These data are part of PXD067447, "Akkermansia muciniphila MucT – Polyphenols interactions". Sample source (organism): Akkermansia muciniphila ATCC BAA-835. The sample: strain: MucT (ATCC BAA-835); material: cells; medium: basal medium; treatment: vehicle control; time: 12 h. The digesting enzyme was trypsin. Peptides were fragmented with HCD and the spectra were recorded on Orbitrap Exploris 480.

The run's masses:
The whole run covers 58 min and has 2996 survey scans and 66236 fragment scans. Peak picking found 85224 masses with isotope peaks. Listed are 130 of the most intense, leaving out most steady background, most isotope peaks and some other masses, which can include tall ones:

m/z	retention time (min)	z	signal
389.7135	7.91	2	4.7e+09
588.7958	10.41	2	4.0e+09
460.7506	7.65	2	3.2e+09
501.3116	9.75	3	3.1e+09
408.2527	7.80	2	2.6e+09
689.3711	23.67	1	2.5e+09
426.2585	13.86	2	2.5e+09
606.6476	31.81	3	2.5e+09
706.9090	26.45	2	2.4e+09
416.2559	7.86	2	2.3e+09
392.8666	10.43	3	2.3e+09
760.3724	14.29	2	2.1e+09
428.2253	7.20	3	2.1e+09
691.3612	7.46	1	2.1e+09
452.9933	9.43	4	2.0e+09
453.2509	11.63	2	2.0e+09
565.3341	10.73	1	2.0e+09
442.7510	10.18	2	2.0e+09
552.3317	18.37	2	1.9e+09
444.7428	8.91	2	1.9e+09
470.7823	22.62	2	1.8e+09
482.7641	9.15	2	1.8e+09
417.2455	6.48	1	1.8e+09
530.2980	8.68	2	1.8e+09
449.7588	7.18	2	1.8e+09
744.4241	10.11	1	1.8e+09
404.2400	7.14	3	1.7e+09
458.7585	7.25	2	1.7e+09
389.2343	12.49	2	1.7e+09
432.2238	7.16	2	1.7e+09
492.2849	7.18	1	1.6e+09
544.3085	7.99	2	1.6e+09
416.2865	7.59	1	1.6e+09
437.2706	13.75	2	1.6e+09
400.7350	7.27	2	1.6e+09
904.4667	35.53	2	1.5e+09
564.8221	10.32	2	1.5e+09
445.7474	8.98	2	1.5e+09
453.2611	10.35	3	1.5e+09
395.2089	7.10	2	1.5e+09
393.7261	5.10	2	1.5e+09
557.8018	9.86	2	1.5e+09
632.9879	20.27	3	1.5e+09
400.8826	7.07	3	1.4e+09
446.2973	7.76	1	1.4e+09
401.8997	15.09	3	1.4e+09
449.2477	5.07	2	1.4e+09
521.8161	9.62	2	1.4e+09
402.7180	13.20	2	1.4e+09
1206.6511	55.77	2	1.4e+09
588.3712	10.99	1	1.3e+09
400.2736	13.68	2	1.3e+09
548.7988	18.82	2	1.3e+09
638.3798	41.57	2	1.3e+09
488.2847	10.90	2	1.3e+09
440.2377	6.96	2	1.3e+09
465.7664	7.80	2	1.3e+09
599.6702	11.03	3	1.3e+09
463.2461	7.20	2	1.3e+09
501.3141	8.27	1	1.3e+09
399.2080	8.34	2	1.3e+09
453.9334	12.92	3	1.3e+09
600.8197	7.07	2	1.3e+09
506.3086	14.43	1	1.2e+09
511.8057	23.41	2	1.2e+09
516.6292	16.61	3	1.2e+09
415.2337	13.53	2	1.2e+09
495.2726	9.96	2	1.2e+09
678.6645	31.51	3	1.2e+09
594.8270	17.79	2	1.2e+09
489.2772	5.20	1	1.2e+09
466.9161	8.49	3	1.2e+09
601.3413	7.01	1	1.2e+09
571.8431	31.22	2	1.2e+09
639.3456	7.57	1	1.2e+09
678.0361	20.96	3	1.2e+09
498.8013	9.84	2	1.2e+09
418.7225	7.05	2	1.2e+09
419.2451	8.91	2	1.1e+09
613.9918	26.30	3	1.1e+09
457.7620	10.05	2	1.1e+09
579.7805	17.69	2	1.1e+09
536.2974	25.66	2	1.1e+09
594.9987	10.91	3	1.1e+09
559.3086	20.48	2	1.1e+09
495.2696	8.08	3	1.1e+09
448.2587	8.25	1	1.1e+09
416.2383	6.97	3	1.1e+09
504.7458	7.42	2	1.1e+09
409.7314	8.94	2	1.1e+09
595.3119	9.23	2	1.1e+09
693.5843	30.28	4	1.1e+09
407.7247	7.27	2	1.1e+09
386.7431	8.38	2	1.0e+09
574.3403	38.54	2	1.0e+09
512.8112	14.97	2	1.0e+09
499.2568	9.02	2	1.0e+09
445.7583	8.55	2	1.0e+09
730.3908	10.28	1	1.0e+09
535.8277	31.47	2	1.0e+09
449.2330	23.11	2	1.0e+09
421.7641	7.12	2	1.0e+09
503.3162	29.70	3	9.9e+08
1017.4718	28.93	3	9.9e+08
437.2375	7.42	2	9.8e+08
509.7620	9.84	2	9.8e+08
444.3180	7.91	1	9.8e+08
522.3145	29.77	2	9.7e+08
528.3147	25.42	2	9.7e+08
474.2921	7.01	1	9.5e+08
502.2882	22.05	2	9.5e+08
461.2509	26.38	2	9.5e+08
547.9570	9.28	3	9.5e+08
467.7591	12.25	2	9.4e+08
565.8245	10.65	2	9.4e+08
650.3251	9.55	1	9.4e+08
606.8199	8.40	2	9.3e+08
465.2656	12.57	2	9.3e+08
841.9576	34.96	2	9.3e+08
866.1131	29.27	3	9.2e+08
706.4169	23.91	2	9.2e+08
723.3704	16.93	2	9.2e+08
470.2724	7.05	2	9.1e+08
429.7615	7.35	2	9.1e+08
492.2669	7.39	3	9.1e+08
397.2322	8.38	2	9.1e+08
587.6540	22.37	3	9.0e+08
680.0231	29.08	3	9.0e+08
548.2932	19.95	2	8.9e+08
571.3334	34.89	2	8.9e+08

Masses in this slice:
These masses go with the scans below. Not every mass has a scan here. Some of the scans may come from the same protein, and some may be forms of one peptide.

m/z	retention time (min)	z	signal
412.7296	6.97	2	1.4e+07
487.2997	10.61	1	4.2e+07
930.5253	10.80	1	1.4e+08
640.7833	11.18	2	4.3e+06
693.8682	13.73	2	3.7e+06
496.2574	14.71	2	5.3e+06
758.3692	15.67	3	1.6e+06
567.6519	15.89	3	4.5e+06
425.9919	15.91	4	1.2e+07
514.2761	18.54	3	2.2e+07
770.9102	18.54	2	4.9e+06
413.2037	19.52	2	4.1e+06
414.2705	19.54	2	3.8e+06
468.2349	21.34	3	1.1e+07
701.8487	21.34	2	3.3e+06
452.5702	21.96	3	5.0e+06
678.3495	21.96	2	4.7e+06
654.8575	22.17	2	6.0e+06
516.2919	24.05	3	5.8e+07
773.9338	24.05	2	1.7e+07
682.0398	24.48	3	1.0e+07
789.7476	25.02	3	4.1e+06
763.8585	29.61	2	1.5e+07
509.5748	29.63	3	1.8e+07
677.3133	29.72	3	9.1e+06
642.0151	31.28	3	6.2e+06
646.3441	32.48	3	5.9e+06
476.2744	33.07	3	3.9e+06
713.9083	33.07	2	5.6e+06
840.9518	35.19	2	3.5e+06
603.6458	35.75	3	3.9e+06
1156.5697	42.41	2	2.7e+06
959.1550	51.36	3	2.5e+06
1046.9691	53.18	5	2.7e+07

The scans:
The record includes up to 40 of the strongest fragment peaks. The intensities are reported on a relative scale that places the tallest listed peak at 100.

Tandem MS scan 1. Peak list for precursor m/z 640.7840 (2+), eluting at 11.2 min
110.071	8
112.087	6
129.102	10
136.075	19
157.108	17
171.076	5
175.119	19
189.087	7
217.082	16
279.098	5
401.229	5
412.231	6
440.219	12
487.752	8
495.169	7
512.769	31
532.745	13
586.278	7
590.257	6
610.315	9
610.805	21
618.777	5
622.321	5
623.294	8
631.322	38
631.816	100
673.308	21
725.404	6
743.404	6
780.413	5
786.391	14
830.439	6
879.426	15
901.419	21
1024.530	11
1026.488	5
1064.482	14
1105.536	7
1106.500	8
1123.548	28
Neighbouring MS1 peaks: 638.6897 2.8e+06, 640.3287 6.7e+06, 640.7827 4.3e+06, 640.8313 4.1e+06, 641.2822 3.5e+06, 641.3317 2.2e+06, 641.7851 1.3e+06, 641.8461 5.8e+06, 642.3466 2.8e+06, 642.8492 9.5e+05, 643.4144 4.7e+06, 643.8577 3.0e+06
Interpretation: not identified
Seems to contain ions of: RPFPPGQHGMR/2 at m/z 640.33, with 175.119 (y1); 401.229 (b3); 780.413 (b7); 879.426 (y8); 1026.488 (y9); 1105.536 (b10); 1123.548 (y10)

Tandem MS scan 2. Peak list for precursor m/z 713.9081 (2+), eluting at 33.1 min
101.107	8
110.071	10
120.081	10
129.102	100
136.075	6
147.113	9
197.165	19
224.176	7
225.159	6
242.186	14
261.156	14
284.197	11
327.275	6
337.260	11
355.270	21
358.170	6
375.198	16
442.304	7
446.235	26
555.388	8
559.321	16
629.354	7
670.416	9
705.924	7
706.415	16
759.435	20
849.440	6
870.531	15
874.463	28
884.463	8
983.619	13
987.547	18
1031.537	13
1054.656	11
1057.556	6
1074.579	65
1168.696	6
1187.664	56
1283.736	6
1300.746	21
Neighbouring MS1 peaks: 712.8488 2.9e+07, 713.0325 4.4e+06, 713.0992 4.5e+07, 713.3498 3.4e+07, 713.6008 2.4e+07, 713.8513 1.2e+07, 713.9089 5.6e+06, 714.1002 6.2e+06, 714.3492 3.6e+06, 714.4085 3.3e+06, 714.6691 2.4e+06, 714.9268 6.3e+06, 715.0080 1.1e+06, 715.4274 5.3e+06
Interpretation: LGLLFEATHLANK
Confidence: strong, 90%
Source protein: SLA1 homology domain-containing protein (Amuc_1423, B2UKX2)
Peaks accounted for: 147.113 (y1); 261.156 (y2); 284.197 (b3); 129.102 (y1-18); 101.107 (immonium K); 110.071 (immonium H); 120.081 (immonium F)

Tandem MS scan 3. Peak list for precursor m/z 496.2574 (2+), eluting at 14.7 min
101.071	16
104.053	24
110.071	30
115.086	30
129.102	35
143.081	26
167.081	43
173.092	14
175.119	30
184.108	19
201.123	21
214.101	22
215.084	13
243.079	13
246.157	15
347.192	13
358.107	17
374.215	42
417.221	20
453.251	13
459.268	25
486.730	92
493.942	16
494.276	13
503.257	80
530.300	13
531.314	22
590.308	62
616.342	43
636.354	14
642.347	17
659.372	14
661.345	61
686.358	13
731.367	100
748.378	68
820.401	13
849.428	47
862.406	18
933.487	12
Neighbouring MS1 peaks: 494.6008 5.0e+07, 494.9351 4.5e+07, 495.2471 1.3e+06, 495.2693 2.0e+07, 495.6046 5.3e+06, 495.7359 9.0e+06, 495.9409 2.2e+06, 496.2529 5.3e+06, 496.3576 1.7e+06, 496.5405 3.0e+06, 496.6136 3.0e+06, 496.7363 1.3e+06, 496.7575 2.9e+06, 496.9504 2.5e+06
Interpretation: AATSAMNLGR
Confidence: strong, 90%
Source protein: SecDF P1 head subdomain domain-containing protein (Amuc_2142, B2UPS2)
Peaks accounted for: 175.119 (y1); 459.268 (y4); 590.308 (y5); 661.345 (y6); 748.378 (y7); 849.428 (y8); 143.081 (b2); 115.086 (a2); 104.053 (immonium M)
Probable second peptide in the scan: QMDLEQAR/2 at m/z 495.74, with 246.157 (y2); 374.215 (y3); 503.257 (y4); 616.342 (y5); 731.367 (y6); 862.406 (y7)

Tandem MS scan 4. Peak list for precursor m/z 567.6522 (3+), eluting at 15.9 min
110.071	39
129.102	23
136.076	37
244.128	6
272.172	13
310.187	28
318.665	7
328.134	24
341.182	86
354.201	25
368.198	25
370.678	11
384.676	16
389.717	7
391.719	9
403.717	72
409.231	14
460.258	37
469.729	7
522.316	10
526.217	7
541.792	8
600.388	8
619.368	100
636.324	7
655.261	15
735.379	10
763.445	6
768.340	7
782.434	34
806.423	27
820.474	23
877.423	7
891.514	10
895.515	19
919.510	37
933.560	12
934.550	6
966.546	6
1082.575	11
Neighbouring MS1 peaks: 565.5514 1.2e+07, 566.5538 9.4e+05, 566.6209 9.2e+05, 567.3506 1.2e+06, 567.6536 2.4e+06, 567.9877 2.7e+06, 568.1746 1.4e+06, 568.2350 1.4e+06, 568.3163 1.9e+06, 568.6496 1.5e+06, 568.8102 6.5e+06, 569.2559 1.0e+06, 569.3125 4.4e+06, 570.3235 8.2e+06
Interpretation: HVRENVALYPIHPR
Confidence: very strong, 99%
Source protein: SecDF P1 head subdomain domain-containing protein (Amuc_2142, B2UPS2)
Peaks accounted for: 272.172 (y2); 409.231 (y3); 522.316 (y4); 619.368 (y5); 310.187 (y5^2+); 782.434 (y6); 391.719 (y6^2+); 895.515 (y7); 966.546 (y8); 636.324 (b5); 318.665 (b5^2+); 368.198 (b6^2+); 806.423 (b7); 403.717 (b7^2+); 919.510 (b8); 460.258 (b8^2+); 1082.575 (b9); 541.792 (b9^2+); 891.514 (a8); 110.071 (immonium H); 136.076 (immonium Y)

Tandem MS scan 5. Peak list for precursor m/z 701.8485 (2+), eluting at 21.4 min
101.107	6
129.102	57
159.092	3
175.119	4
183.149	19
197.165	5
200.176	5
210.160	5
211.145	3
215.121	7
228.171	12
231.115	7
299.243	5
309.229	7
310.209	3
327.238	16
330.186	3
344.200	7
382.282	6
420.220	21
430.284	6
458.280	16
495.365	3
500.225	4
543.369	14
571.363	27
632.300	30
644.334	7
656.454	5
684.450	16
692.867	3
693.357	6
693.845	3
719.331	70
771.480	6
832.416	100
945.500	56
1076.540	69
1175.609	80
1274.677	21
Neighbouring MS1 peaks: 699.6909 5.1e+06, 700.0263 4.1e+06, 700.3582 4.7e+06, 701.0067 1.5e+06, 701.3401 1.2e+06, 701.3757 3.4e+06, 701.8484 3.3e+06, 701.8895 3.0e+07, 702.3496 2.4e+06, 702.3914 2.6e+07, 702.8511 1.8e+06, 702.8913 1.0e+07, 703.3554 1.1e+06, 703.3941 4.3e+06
Interpretation: DIWYHDERIR
Confidence: weak, 60%
Source protein: ErfK/YbiS/YcfS/YnhG family protein (Amuc_0515, B2UNY3), if the peptide is right
Peaks accounted for: 175.119 (y1); 644.334 (y9^2+); 159.092 (immonium W)
Probable second peptide in the scan: KVVMIISPDSTGR/2 at m/z 701.89, with 228.171 (b2); 327.238 (b3); 420.220 (y4); 458.280 (b4); 571.363 (b5); 632.300 (y6); 684.450 (b6); 719.331 (y7); 771.480 (b7); 832.416 (y8); 945.500 (y9); 1076.540 (y10); 1175.609 (y11); 1274.677 (y12)

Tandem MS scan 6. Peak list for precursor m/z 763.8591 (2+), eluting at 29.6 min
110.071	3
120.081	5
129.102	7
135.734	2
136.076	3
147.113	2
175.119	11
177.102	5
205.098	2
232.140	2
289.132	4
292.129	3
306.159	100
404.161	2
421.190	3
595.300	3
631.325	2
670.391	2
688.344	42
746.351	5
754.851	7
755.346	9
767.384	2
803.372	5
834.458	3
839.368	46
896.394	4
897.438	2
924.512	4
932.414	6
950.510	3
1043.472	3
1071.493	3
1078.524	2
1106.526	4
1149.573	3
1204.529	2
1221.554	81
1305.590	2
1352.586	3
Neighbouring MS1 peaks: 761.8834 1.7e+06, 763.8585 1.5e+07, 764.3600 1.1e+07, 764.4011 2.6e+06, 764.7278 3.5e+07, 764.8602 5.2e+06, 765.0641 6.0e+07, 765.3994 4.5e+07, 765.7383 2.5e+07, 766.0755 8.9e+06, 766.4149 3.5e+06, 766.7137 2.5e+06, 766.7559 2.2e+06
Interpretation: GFSFREDGPLDMR
Confidence: very strong, 99%
Source protein: Ribosomal RNA small subunit methyltransferase H (rsmH, B2UPL0)
Peaks accounted for: 175.119 (y1); 306.159 (y2); 421.190 (y3); 631.325 (y5); 688.344 (y6); 803.372 (y7); 932.414 (y8); 205.098 (b2); 292.129 (b3); 595.300 (b5); 839.368 (b7); 896.394 (b8); 1106.526 (b10); 1221.554 (b11); 1352.586 (b12); 289.132 (y2-17); 404.161 (y3-17); 1071.493 (y9-17); 1305.590 (y11-17); 1204.529 (b11-17); 177.102 (a2); 1078.524 (a10); 754.851 (prec-18^2+); 755.346 (prec-17^2+); 120.081 (immonium F)

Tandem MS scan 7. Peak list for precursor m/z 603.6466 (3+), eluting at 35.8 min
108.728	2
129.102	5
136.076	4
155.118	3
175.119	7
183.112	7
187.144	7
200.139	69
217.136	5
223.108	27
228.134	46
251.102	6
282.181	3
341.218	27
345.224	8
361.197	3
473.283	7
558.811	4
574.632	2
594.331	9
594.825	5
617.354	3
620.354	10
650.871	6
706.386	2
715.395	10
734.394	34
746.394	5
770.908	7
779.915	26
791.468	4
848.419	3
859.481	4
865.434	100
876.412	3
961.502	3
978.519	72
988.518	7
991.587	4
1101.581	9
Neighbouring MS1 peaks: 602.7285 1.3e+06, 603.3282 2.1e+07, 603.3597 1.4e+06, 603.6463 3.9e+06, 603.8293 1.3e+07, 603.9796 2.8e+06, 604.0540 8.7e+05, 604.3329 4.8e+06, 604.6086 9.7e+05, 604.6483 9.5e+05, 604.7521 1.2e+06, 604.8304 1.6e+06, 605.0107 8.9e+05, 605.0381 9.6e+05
Interpretation: SYEELAKEIEQKWR
Confidence: very strong, 99%
Source protein: SLA1 homology domain-containing protein (Amuc_1423, B2UKX2)
Peaks accounted for: 175.119 (y1); 361.197 (y2); 617.354 (y4); 746.394 (y5); 859.481 (y6); 988.518 (y7); 558.811 (y8^2+); 594.331 (y9^2+); 650.871 (y10^2+); 715.395 (y11^2+); 779.915 (y12^2+); 574.632 (y13^3+); 251.102 (b2); 706.386 (y11-18^2+); 770.908 (y12-18^2+); 223.108 (a2); 136.076 (immonium Y)
Probable second peptide in the scan: NLIMNFQGLR/2 at m/z 603.33, with 228.134 (b2); 341.218 (b3); 345.224 (y3); 473.283 (y4); 620.354 (y5); 734.394 (y6); 865.434 (y7); 978.519 (y8)

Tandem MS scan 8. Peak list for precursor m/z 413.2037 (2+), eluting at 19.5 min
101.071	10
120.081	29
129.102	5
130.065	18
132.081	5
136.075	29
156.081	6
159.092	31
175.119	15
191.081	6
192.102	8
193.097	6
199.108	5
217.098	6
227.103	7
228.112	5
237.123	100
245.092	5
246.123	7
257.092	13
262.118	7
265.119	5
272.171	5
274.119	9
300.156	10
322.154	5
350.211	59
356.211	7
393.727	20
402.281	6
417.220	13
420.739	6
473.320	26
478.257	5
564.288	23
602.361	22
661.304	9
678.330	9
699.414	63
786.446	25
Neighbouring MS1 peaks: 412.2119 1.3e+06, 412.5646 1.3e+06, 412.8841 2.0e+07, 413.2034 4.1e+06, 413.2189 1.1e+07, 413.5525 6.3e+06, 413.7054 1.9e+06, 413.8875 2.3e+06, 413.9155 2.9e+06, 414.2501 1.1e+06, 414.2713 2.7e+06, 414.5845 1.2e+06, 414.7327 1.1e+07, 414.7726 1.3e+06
Interpretation: FNFGANR
Confidence: very strong, 99%
Source protein: SLA1 homology domain-containing protein (Amuc_1423, B2UKX2)
Peaks accounted for: 175.119 (y1); 417.220 (y4); 564.288 (y5); 678.330 (y6); 262.118 (b2); 661.304 (y6-17); 245.092 (b2-17); 120.081 (immonium F)

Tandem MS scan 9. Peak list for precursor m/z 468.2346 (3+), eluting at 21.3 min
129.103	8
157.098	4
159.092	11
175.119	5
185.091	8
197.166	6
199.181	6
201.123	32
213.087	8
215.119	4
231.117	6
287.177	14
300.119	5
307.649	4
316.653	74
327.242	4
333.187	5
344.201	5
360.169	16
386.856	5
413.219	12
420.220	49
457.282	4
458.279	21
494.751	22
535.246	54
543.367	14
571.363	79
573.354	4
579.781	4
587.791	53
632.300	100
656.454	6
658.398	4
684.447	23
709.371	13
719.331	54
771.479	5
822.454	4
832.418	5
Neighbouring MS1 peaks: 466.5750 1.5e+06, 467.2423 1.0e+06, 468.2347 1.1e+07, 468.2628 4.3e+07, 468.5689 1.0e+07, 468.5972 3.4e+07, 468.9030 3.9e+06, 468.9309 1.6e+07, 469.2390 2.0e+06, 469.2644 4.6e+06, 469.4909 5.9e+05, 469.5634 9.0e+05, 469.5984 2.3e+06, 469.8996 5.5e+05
Interpretation: DIWYHDERIR
Confidence: very strong, 99%
Source protein: ErfK/YbiS/YcfS/YnhG family protein (Amuc_0515, B2UNY3)
Peaks accounted for: 175.119 (y1); 287.177 (y4^2+); 413.219 (y6^2+); 494.751 (y7^2+); 587.791 (y8^2+); 201.123 (a2); 159.092 (immonium W)
Probable second peptide in the scan: KVVMIISPDSTGR/3 at m/z 468.26, with 327.242 (b3); 333.187 (y3); 420.220 (y4); 458.279 (b4); 535.246 (y5); 571.363 (b5); 632.300 (y6); 684.447 (b6); 719.331 (y7); 771.479 (b7); 832.418 (y8)

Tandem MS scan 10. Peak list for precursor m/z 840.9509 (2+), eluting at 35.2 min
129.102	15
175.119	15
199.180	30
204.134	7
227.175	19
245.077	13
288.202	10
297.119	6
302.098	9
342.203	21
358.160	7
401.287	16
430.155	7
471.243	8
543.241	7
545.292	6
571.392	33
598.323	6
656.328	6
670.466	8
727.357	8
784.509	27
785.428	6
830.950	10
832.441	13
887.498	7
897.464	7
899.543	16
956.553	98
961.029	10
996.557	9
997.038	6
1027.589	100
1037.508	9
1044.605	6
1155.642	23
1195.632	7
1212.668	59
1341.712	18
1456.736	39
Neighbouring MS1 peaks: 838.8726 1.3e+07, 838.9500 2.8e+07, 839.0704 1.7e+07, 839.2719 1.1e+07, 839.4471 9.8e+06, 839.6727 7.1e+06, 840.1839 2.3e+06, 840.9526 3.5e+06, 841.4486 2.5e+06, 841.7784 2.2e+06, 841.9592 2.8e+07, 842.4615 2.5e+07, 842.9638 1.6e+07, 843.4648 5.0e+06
Interpretation: ELEQHFLPELLQGK
Confidence: weak, 60%
Close rivals: KEDLEHVTLEQALR - very weak, 10%
More than one sequence is compatible with the scan.
Source protein: SecDF P1 head subdomain domain-containing protein (Amuc_2142, B2UPS2), if the peptide is right
Fragments explained for the leading candidate: 204.134 (y2); 1044.605 (y9); 897.464 (b7); 129.102 (y1-18); 1027.589 (y9-17); 832.441 (prec-17^2+)

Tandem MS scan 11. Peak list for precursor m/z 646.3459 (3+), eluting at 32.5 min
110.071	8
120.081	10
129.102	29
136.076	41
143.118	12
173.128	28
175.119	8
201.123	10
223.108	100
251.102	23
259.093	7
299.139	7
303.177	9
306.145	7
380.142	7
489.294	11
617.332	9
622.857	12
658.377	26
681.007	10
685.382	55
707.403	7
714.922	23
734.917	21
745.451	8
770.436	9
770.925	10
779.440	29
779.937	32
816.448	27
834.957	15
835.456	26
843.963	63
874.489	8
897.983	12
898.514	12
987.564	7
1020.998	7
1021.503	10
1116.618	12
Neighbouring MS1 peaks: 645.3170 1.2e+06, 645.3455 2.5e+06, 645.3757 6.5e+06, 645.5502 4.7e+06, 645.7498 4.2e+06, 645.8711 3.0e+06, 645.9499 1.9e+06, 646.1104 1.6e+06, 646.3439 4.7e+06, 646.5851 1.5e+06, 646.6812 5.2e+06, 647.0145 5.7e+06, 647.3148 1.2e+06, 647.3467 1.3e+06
Relative to scan 7, the neutral mass is about 128.10 Da heavier. Recurring here: that scan's b2. Shifted by that mass: scan 7's y2 to 489.294 (y3 here), y4 to 745.451 (y5 here), y5 to 874.489 (y6 here), y6 to 987.564 (y7 here), y7 to 1116.618 (y8 here).
Interpretation: SYEELAKEIEQKWRK
Confidence: very strong, 99%
Source protein: SLA1 homology domain-containing protein (Amuc_1423, B2UKX2)
Peaks accounted for: 489.294 (y3); 745.451 (y5); 874.489 (y6); 987.564 (y7); 1116.618 (y8); 622.857 (y9^2+); 658.377 (y10^2+); 714.922 (y11^2+); 779.440 (y12^2+); 843.963 (y13^2+); 617.332 (y14^3+); 251.102 (b2); 380.142 (b3); 129.102 (y1-18); 770.436 (y12-18^2+); 770.925 (y12-17^2+); 834.957 (y13-18^2+); 835.456 (y13-17^2+); 223.108 (a2); 259.093 (internal-EE); 136.076 (immonium Y); 779.937 (y12^2+ isotope)

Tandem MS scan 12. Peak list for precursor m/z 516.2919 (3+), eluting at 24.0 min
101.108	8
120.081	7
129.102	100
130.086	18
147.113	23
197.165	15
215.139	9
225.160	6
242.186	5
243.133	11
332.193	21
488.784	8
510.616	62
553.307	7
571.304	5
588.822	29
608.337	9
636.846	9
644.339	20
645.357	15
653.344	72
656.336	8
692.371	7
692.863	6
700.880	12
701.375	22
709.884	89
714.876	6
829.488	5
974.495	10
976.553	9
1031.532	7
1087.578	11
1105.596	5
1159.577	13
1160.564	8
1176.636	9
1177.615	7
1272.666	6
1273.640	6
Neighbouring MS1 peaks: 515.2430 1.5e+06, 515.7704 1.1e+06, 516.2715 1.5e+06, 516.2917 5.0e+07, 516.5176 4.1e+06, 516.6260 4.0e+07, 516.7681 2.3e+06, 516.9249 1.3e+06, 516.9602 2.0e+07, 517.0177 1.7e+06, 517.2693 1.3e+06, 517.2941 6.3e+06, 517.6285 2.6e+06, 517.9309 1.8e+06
Interpretation: KLEAEFIRLDGQK
Confidence: very strong, 99%
Source protein: SLA1 homology domain-containing protein (Amuc_1423, B2UKX2)
Peaks accounted for: 147.113 (y1); 332.193 (y3); 829.488 (y7); 976.553 (y8); 488.784 (y8^2+); 1105.596 (y9); 553.307 (y9^2+); 1176.636 (y10); 588.822 (y10^2+); 653.344 (y11^2+); 709.884 (y12^2+); 242.186 (b2); 571.304 (b5); 608.337 (b10^2+); 636.846 (b11^2+); 700.880 (b12^2+); 129.102 (y1-18); 130.086 (y1-17); 1087.578 (y9-18); 644.339 (y11-18^2+); 701.375 (y12-17^2+); 225.160 (b2-17); 692.371 (b12-17^2+); 101.108 (a1); 510.616 (prec-17^3+); 215.139 (internal-LE-28); 243.133 (internal-LE); 120.081 (immonium F)

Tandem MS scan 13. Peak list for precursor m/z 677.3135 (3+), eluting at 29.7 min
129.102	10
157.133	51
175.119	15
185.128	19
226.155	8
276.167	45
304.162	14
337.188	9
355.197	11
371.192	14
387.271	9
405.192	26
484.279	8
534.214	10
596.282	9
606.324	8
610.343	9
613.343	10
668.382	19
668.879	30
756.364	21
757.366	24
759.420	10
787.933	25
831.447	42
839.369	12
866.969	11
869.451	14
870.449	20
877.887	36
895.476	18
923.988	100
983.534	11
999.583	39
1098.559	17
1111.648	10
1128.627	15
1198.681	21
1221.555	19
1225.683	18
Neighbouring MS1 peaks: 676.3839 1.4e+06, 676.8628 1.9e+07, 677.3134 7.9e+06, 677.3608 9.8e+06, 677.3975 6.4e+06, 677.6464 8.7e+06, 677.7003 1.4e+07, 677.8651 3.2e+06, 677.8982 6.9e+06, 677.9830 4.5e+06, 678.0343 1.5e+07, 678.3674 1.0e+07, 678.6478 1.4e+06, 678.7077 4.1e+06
Compared with scan 6, the neutral mass is about 503.22 Da heavier. Shared peaks include that scan's b7, b11 and y1.
Interpretation: GFSFREDGPLDMRMDTR
Confidence: strong, 90%
Source protein: Ribosomal RNA small subunit methyltransferase H (rsmH, B2UPL0)
Peaks accounted for: 175.119 (y1); 276.167 (y2); 405.192 (y6^2+); 596.282 (y10^2+); 839.369 (b7); 1221.555 (b11); 877.887 (b15^2+)
Probable second peptide in the scan: KPEPDSLLSIVR/2 at m/z 677.39, with 226.155 (b2); 355.197 (b3); 387.271 (y3); 999.583 (y9); 1128.627 (y10); 1225.683 (y11)

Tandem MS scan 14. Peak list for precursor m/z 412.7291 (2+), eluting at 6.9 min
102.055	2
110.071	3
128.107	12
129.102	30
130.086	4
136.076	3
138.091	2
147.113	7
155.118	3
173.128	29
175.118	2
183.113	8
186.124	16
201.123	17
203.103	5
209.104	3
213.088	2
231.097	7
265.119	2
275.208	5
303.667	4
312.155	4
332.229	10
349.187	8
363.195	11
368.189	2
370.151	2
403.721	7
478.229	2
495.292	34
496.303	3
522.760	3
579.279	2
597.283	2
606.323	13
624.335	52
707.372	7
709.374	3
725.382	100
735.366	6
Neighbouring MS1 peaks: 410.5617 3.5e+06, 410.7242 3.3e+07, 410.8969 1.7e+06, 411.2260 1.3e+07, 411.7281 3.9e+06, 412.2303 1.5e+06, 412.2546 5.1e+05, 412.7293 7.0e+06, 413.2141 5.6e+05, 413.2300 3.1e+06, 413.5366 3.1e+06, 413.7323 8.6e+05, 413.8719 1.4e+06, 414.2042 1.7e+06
Interpretation: VTEYGKK
Confidence: very strong, 99%
Source protein: SLA1 homology domain-containing protein (Amuc_1423, B2UKX2)
Peaks accounted for: 147.113 (y1); 275.208 (y2); 332.229 (y3); 495.292 (y4); 624.335 (y5); 725.382 (y6); 363.195 (y6^2+); 201.123 (b2); 129.102 (y1-18); 130.086 (y1-17); 606.323 (y5-18); 303.667 (y5-18^2+); 707.372 (y6-18); 183.113 (b2-18); 312.155 (b3-18); 173.128 (a2); 403.721 (prec-18^2+); 186.124 (internal-GK); 203.103 (internal-TE-28); 213.088 (internal-TE-18); 231.097 (internal-TE); 349.187 (internal-YGK); 478.229 (internal-EYGK); 102.055 (immonium E); 136.076 (immonium Y)

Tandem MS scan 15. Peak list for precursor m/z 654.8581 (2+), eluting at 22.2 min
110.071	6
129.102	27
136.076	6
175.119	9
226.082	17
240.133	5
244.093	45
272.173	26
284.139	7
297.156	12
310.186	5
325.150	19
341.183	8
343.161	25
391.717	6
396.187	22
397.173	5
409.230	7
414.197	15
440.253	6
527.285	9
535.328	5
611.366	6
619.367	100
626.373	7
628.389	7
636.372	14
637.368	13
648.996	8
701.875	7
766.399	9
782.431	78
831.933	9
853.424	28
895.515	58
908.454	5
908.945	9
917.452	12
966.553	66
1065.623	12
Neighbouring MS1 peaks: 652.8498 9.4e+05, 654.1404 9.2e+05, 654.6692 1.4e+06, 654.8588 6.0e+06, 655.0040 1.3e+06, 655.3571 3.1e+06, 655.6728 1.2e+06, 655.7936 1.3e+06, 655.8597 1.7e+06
Against scan 4, this peptide measures about 392.23 Da lighter. Recurring here: scan 4's y2, y3, y5, y5^2+, y6, y6^2+, y7 and y8. Shifted by that mass: scan 4's b5 to 244.093 (b2 here), b7 to 414.197 (b4 here), b8 to 527.285 (b5 here).
Interpretation: ENVALYPIHPR
Confidence: very strong, 99%
Source protein: SecDF P1 head subdomain domain-containing protein (Amuc_2142, B2UPS2)
Peaks accounted for: 175.119 (y1); 272.173 (y2); 409.230 (y3); 619.367 (y5); 310.186 (y5^2+); 782.431 (y6); 391.717 (y6^2+); 895.515 (y7); 966.553 (y8); 1065.623 (y9); 244.093 (b2); 343.161 (b3); 414.197 (b4); 527.285 (b5); 226.082 (b2-18); 325.150 (b3-18); 396.187 (b4-18); 397.173 (b4-17); 110.071 (immonium H); 136.076 (immonium Y)

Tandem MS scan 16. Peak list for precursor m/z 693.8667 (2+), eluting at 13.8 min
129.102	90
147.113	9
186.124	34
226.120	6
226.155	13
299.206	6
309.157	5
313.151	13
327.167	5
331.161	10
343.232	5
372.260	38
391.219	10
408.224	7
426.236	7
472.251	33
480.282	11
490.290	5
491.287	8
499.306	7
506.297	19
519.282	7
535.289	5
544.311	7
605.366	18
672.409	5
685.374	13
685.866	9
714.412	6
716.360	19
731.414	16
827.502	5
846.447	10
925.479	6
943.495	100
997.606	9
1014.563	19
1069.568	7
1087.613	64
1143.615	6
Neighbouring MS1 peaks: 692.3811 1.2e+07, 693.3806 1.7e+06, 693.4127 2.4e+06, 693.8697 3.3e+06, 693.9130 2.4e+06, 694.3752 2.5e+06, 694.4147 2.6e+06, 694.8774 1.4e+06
Interpretation: AATSLVKQYYSR
Confidence: strong, 90%
Source protein: Mechanosensitive ion channel (CXU22_00760, A0A2N8HGY8)
Peaks accounted for: 943.495 (y7); 472.251 (y7^2+); 1143.615 (y9); 331.161 (b4); 925.479 (y7-18); 226.120 (b3-18); 313.151 (b4-18); 426.236 (b5-18)
Probable second peptide in the scan: IGKPYIQVDPKK/2 at m/z 693.41, with 147.113 (y1); 299.206 (b3); 372.260 (y3); 672.409 (b6); 714.412 (y6); 827.502 (y7); 1014.563 (b9); 1087.613 (y9)

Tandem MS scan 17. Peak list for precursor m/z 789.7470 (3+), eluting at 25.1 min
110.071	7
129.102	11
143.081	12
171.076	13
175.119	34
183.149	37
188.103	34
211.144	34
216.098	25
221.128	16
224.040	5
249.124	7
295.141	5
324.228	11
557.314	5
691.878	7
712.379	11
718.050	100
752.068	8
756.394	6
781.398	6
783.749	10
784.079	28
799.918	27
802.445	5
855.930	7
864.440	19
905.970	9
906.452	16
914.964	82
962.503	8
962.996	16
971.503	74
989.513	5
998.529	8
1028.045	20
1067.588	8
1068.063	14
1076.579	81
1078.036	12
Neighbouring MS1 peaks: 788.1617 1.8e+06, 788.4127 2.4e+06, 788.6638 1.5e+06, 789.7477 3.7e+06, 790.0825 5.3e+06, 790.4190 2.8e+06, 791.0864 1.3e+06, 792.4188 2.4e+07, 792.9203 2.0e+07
Interpretation: NTPIITESEVEQARIEPERR
Confidence: very strong, 99%
Source protein: SecDF P1 head subdomain domain-containing protein (Amuc_2142, B2UPS2)
Peaks accounted for: 175.119 (y1); 557.314 (y4); 691.878 (y11^2+); 756.394 (y12^2+); 799.918 (y13^2+); 864.440 (y14^2+); 914.964 (y15^2+); 971.503 (y16^2+); 1028.045 (y17^2+); 1076.579 (y18^2+); 718.050 (y18^3+); 216.098 (b2); 905.970 (b16^2+); 855.930 (y14-17^2+); 906.452 (y15-17^2+); 962.503 (y16-18^2+); 962.996 (y16-17^2+); 1068.063 (y18-17^2+); 295.141 (b3-18); 188.103 (a2); 783.749 (prec-18^3+); 784.079 (prec-17^3+); 183.149 (internal-PI-28); 211.144 (internal-PI); 324.228 (internal-PII)

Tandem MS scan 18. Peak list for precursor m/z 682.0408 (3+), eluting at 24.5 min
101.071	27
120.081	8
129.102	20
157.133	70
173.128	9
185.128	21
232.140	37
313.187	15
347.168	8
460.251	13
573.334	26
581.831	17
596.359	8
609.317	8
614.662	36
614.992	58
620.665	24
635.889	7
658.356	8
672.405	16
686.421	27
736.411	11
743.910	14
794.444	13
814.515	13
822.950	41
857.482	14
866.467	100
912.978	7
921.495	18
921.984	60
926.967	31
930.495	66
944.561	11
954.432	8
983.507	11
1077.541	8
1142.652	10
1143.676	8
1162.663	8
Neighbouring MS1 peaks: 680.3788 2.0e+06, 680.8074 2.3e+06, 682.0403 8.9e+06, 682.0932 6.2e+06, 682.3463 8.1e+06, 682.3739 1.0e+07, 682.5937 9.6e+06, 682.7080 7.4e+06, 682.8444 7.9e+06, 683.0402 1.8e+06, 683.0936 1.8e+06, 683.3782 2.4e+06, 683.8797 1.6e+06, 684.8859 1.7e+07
Interpretation: AIQSGTSEKEAQKLLLDGR
Confidence: very strong, 99%
Source protein: SLA1 homology domain-containing protein (Amuc_1423, B2UKX2)
Peaks accounted for: 232.140 (y2); 347.168 (y3); 460.251 (y4); 573.334 (y5); 686.421 (y6); 814.515 (y7); 1142.652 (y10); 743.910 (y13^2+); 794.444 (y14^2+); 822.950 (y15^2+); 866.467 (y16^2+); 930.495 (y17^2+); 620.665 (y17^3+); 658.356 (y18^3+); 185.128 (b2); 313.187 (b3); 921.495 (y17-18^2+); 921.984 (y17-17^2+); 157.133 (a2); 101.071 (immonium Q)

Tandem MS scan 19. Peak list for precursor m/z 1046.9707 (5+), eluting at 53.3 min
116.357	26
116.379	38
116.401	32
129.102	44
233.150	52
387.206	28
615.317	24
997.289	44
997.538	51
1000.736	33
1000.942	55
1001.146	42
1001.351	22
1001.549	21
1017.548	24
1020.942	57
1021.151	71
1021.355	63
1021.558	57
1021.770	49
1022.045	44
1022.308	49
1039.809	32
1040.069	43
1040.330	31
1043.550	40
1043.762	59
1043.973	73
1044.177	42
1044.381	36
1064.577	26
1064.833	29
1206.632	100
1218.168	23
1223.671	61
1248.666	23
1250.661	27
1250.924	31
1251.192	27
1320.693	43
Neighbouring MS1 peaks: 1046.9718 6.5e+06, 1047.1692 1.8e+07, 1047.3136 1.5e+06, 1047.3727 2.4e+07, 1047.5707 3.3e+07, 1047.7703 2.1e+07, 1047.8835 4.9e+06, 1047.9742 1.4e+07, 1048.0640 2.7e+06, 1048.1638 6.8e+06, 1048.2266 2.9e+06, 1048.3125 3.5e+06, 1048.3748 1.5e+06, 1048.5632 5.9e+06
Interpretation: none found

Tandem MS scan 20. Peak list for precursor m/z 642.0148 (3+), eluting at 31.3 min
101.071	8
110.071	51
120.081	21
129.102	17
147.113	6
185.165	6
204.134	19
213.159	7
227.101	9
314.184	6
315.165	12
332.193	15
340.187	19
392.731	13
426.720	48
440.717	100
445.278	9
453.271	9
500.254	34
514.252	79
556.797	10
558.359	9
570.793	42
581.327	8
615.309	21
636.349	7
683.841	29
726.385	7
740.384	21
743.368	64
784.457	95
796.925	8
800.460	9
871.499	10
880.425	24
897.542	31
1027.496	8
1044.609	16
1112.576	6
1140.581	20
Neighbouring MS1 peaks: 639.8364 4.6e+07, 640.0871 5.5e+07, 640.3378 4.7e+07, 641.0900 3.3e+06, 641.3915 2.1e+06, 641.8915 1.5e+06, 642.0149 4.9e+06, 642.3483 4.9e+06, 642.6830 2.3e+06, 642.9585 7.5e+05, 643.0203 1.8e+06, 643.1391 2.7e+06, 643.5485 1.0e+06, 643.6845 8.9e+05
Interpretation: SRELEQHFLPELLQGK
Confidence: very strong, 99%
Source protein: SecDF P1 head subdomain domain-containing protein (Amuc_2142, B2UPS2)
Peaks accounted for: 147.113 (y1); 204.134 (y2); 332.193 (y3); 445.278 (y4); 558.359 (y5); 784.457 (y7); 392.731 (y7^2+); 897.542 (y8); 1044.609 (y9); 615.309 (b5); 743.368 (b6); 880.425 (b7); 440.717 (b7^2+); 1027.496 (b8); 514.252 (b8^2+); 1140.581 (b9); 570.793 (b9^2+); 683.841 (b11^2+); 740.384 (b12^2+); 796.925 (b13^2+); 129.102 (y1-18); 314.184 (y3-18); 315.165 (y3-17); 227.101 (internal-PE); 340.187 (internal-LPE); 453.271 (internal-LPEL); 581.327 (internal-PELLQ); 101.071 (immonium Q); 110.071 (immonium H); 120.081 (immonium F)

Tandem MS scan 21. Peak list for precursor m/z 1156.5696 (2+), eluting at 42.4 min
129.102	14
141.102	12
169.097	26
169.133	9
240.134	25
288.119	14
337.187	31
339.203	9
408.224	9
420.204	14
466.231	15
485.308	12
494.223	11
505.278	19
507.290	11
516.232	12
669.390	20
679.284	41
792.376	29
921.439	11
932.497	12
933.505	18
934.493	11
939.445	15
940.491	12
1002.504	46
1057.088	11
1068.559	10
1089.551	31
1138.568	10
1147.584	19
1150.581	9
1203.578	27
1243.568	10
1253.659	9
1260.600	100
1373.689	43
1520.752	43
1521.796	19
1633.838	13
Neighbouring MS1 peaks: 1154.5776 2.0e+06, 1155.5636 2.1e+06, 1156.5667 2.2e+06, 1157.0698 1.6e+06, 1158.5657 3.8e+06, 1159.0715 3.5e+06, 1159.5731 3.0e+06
Interpretation: TGEVEYLFLGNSPIISGDC[Propionamide]AR
Confidence: moderate, 70%
Source protein: SecDF P1 head subdomain domain-containing protein (Amuc_2142, B2UPS2), if the peptide is right
Peaks accounted for: 420.204 (y3); 1002.504 (y9); 1089.551 (y10); 1203.578 (y11); 1260.600 (y12); 1373.689 (y13); 288.119 (b3); 516.232 (b5); 679.284 (b6); 792.376 (b7); 939.445 (b8); 1520.752 (b14); 1633.838 (b15); 1243.568 (y12-17); 921.439 (b8-18)

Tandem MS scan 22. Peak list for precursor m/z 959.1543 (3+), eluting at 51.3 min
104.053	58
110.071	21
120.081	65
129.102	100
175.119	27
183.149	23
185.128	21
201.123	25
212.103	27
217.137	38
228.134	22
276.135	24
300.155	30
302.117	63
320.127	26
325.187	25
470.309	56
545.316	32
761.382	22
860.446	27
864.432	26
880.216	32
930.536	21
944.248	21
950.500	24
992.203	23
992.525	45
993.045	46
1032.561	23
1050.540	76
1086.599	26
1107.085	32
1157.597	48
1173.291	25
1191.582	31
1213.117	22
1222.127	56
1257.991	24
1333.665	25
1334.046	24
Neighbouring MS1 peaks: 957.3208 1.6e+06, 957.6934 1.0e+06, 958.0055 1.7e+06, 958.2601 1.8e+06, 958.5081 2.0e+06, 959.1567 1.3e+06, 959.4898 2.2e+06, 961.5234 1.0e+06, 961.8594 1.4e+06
Interpretation: STMIETLDGSIIAFQN[Deamidated]SQLFNKNFR
Confidence: very weak, 20%
Close rivals: STMIETLDGSIIAFQNSQLFN[Deamidated]KNFR - very weak, 15%; STMIETLDGSIIAFQNSQLFNKN[Deamidated]FR - very weak, 10%; STMIETLDGSIIAFQ[Deamidated]NSQLFNKNFR - very weak, 5%
Source protein: Mechanosensitive ion channel (CXU22_00760, A0A2N8HGY8), if the peptide is right
Fragments explained for the leading candidate: 175.119 (y1); 864.432 (y14^2+); 1050.540 (y18^2+); 1107.085 (y19^2+); 1157.597 (y20^2+); 1222.127 (y21^2+); 320.127 (b3); 1213.117 (y21-18^2+); 302.117 (b3-18); 104.053 (immonium M); 120.081 (immonium F)

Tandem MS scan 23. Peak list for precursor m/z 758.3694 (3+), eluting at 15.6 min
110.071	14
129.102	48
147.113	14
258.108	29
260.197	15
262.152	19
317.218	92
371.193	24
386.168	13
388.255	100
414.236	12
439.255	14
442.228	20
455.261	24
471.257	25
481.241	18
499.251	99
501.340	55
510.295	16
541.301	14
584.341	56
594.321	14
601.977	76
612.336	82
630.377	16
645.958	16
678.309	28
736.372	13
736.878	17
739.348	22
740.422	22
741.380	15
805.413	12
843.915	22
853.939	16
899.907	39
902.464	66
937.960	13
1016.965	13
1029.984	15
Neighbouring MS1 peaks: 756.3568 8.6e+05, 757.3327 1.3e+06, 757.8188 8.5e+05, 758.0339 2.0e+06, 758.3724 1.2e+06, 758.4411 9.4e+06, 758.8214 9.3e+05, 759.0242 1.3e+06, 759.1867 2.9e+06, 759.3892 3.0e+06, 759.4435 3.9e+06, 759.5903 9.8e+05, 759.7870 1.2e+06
Interpretation: none found

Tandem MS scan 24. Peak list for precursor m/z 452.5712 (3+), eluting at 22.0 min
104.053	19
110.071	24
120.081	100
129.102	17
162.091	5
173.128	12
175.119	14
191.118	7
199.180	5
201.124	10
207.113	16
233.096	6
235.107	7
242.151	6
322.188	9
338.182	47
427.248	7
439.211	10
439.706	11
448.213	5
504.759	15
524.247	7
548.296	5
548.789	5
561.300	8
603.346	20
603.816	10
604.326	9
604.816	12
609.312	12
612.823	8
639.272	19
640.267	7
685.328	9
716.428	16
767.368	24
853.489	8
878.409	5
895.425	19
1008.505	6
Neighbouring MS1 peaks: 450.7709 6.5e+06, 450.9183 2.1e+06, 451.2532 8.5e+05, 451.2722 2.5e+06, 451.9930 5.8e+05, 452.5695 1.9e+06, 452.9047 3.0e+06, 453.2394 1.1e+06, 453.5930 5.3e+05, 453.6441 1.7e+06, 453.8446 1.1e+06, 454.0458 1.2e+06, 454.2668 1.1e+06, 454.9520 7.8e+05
Interpretation: FSIIQKDADYR
Confidence: very strong, 99%
Source protein: ErfK/YbiS/YcfS/YnhG family protein (Amuc_0515, B2UNY3)
Peaks accounted for: 175.119 (y1); 338.182 (y2); 524.247 (y4); 639.272 (y5); 767.368 (y6); 895.425 (y7); 448.213 (y7^2+); 1008.505 (y8); 504.759 (y8^2+); 561.300 (y9^2+); 604.816 (y10^2+); 235.107 (b2); 439.211 (y7-18^2+); 439.706 (y7-17^2+); 207.113 (a2); 173.128 (internal-SI-28); 201.124 (internal-SI); 242.151 (internal-IQ); 120.081 (immonium F)

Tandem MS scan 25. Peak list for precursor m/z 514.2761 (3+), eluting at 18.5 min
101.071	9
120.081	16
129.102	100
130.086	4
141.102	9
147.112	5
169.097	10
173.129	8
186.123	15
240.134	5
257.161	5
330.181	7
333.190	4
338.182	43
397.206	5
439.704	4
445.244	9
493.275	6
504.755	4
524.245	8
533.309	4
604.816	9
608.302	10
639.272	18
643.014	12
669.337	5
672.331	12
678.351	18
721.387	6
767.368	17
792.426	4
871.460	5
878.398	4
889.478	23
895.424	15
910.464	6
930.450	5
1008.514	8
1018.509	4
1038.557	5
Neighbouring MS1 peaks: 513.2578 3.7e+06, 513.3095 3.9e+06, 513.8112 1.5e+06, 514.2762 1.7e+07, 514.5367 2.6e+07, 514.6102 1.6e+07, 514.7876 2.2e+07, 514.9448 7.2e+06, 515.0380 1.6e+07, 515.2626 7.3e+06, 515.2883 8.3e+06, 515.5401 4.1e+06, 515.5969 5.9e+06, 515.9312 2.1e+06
Compared with scan 24, this peptide measures about 185.11 Da heavier. The peaks in common include scan 24's y2, y4, y5, y6, y7, y8, y8^2+ and y10^2+.
Interpretation: GKFSIIQKDADYR
Confidence: very strong, 99%
Source protein: ErfK/YbiS/YcfS/YnhG family protein (Amuc_0515, B2UNY3)
Peaks accounted for: 338.182 (y2); 524.245 (y4); 639.272 (y5); 767.368 (y6); 895.424 (y7); 1008.514 (y8); 504.755 (y8^2+); 604.816 (y10^2+); 678.351 (y11^2+); 186.123 (b2); 333.190 (b3); 533.309 (b5); 878.398 (y7-17); 439.704 (y7-17^2+); 169.097 (b2-17); 257.161 (internal-QK); 101.071 (immonium Q); 120.081 (immonium F)
Probable second peptide in the scan: KPAKDQEQLKPALDAFQK/4 at m/z 514.54, with 147.112 (y1); 493.275 (y4); 608.302 (y5); 721.387 (y6); 792.426 (y7); 889.478 (y8); 1038.557 (b9)

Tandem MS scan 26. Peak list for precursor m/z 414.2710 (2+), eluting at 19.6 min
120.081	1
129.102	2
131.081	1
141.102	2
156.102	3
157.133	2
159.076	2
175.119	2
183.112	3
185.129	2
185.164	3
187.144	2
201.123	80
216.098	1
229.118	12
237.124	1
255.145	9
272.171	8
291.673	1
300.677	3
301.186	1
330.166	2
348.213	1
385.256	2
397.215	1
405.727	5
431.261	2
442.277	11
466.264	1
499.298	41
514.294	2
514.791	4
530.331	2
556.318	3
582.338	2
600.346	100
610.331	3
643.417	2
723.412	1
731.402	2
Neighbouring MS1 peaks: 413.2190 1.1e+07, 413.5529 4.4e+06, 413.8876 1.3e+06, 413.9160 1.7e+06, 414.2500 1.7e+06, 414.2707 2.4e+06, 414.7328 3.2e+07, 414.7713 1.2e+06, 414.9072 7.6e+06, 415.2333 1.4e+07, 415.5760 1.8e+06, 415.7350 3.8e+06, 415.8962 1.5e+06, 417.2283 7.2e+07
Interpretation: LALVVQGK
Confidence: strong, 90%
Source protein: SecDF P1 head subdomain domain-containing protein (Amuc_2142, B2UPS2)
Peaks accounted for: 431.261 (y4); 530.331 (y5); 643.417 (y6); 185.129 (b2); 129.102 (y1-18); 157.133 (a2)
Probable second peptide in the scan: DITGGLPR/2 at m/z 414.73, with 175.119 (y1); 229.118 (b2); 272.171 (y2); 330.166 (b3); 385.256 (y3); 442.277 (y4); 499.298 (y5); 600.346 (y6)

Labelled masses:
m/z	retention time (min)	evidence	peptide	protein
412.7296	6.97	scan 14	VTEYGKK	SLA1 homology domain-containing protein (B2UKX2)
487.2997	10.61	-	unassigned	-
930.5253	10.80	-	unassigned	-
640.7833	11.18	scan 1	unassigned	-
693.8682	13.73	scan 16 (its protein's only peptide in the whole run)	AATSLVKQYYSR	Mechanosensitive ion channel (A0A2N8HGY8) (rests on one peptide)
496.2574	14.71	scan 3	AATSAMNLGR	SecDF P1 head subdomain domain-containing protein (B2UPS2)
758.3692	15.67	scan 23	unassigned	-
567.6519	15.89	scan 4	HVRENVALYPIHPR	SecDF P1 head subdomain domain-containing protein (B2UPS2)
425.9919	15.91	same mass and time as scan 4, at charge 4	HVRENVALYPIHPR	SecDF P1 head subdomain domain-containing protein (B2UPS2)
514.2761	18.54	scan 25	GKFSIIQKDADYR	ErfK/YbiS/YcfS/YnhG family protein (B2UNY3)
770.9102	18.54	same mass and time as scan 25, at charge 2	GKFSIIQKDADYR	ErfK/YbiS/YcfS/YnhG family protein (B2UNY3)
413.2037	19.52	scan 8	FNFGANR	SLA1 homology domain-containing protein (B2UKX2)
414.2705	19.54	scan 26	LALVVQGK	SecDF P1 head subdomain domain-containing protein (B2UPS2)
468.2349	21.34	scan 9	DIWYHDERIR	ErfK/YbiS/YcfS/YnhG family protein (B2UNY3)
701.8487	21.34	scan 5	DIWYHDERIR (uncertain)	ErfK/YbiS/YcfS/YnhG family protein (B2UNY3), if the peptide is right
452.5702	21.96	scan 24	FSIIQKDADYR	ErfK/YbiS/YcfS/YnhG family protein (B2UNY3)
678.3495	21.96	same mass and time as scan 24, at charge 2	FSIIQKDADYR	ErfK/YbiS/YcfS/YnhG family protein (B2UNY3)
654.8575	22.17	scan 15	ENVALYPIHPR	SecDF P1 head subdomain domain-containing protein (B2UPS2)
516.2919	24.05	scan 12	KLEAEFIRLDGQK	SLA1 homology domain-containing protein (B2UKX2)
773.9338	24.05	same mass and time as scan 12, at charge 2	KLEAEFIRLDGQK	SLA1 homology domain-containing protein (B2UKX2)
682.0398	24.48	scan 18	AIQSGTSEKEAQKLLLDGR	SLA1 homology domain-containing protein (B2UKX2)
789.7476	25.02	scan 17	NTPIITESEVEQARIEPERR	SecDF P1 head subdomain domain-containing protein (B2UPS2)
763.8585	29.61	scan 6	GFSFREDGPLDMR	rsmH
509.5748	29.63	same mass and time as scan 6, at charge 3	GFSFREDGPLDMR	rsmH
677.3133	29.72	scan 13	GFSFREDGPLDMRMDTR	rsmH
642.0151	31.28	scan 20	SRELEQHFLPELLQGK	SecDF P1 head subdomain domain-containing protein (B2UPS2)
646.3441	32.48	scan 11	SYEELAKEIEQKWRK	SLA1 homology domain-containing protein (B2UKX2)
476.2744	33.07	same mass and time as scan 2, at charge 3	LGLLFEATHLANK	SLA1 homology domain-containing protein (B2UKX2)
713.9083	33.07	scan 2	LGLLFEATHLANK	SLA1 homology domain-containing protein (B2UKX2)
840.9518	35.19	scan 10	ELEQHFLPELLQGK (uncertain)	SecDF P1 head subdomain domain-containing protein (B2UPS2), if the peptide is right
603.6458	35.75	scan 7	SYEELAKEIEQKWR	SLA1 homology domain-containing protein (B2UKX2)
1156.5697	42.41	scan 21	TGEVEYLFLGNSPIISGDC[Propionamide]AR (uncertain)	SecDF P1 head subdomain domain-containing protein (B2UPS2), if the peptide is right
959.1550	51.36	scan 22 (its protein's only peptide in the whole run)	STMIETLDGSIIAFQN[Deamidated]SQLFNKNFR (only a guess)	Mechanosensitive ion channel (A0A2N8HGY8), if the peptide is right (rests on one peptide)
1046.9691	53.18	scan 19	unassigned	-

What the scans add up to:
- Scans 2, 7, 8, 11, 12, 14 and 18: 7 peptides of SLA1 homology domain-containing protein (Amuc_1423, B2UKX2). These scans cover residues 44-56, 148-160, 276-282, 289-295 and 359-392 of its 403 residues.
- Scans 3, 4, 15, 17, 20 and 26: 6 peptides of SecDF P1 head subdomain domain-containing protein (Amuc_2142, B2UPS2). These scans cover residues 43-62, 79-88, 91-98 and 296-325 of its 494 residues. Scans 10 and 21 may belong here too.
- Scans 6 and 13: 2 peptides of Ribosomal RNA small subunit methyltransferase H (rsmH, B2UPL0). These scans cover residues 326-342 of its 520 residues.
- Scans 9, 24 and 25: 3 peptides of ErfK/YbiS/YcfS/YnhG family protein (Amuc_0515, B2UNY3). These scans cover residues 57-66 and 110-122 of its 209 residues. Scan 5 may belong here too.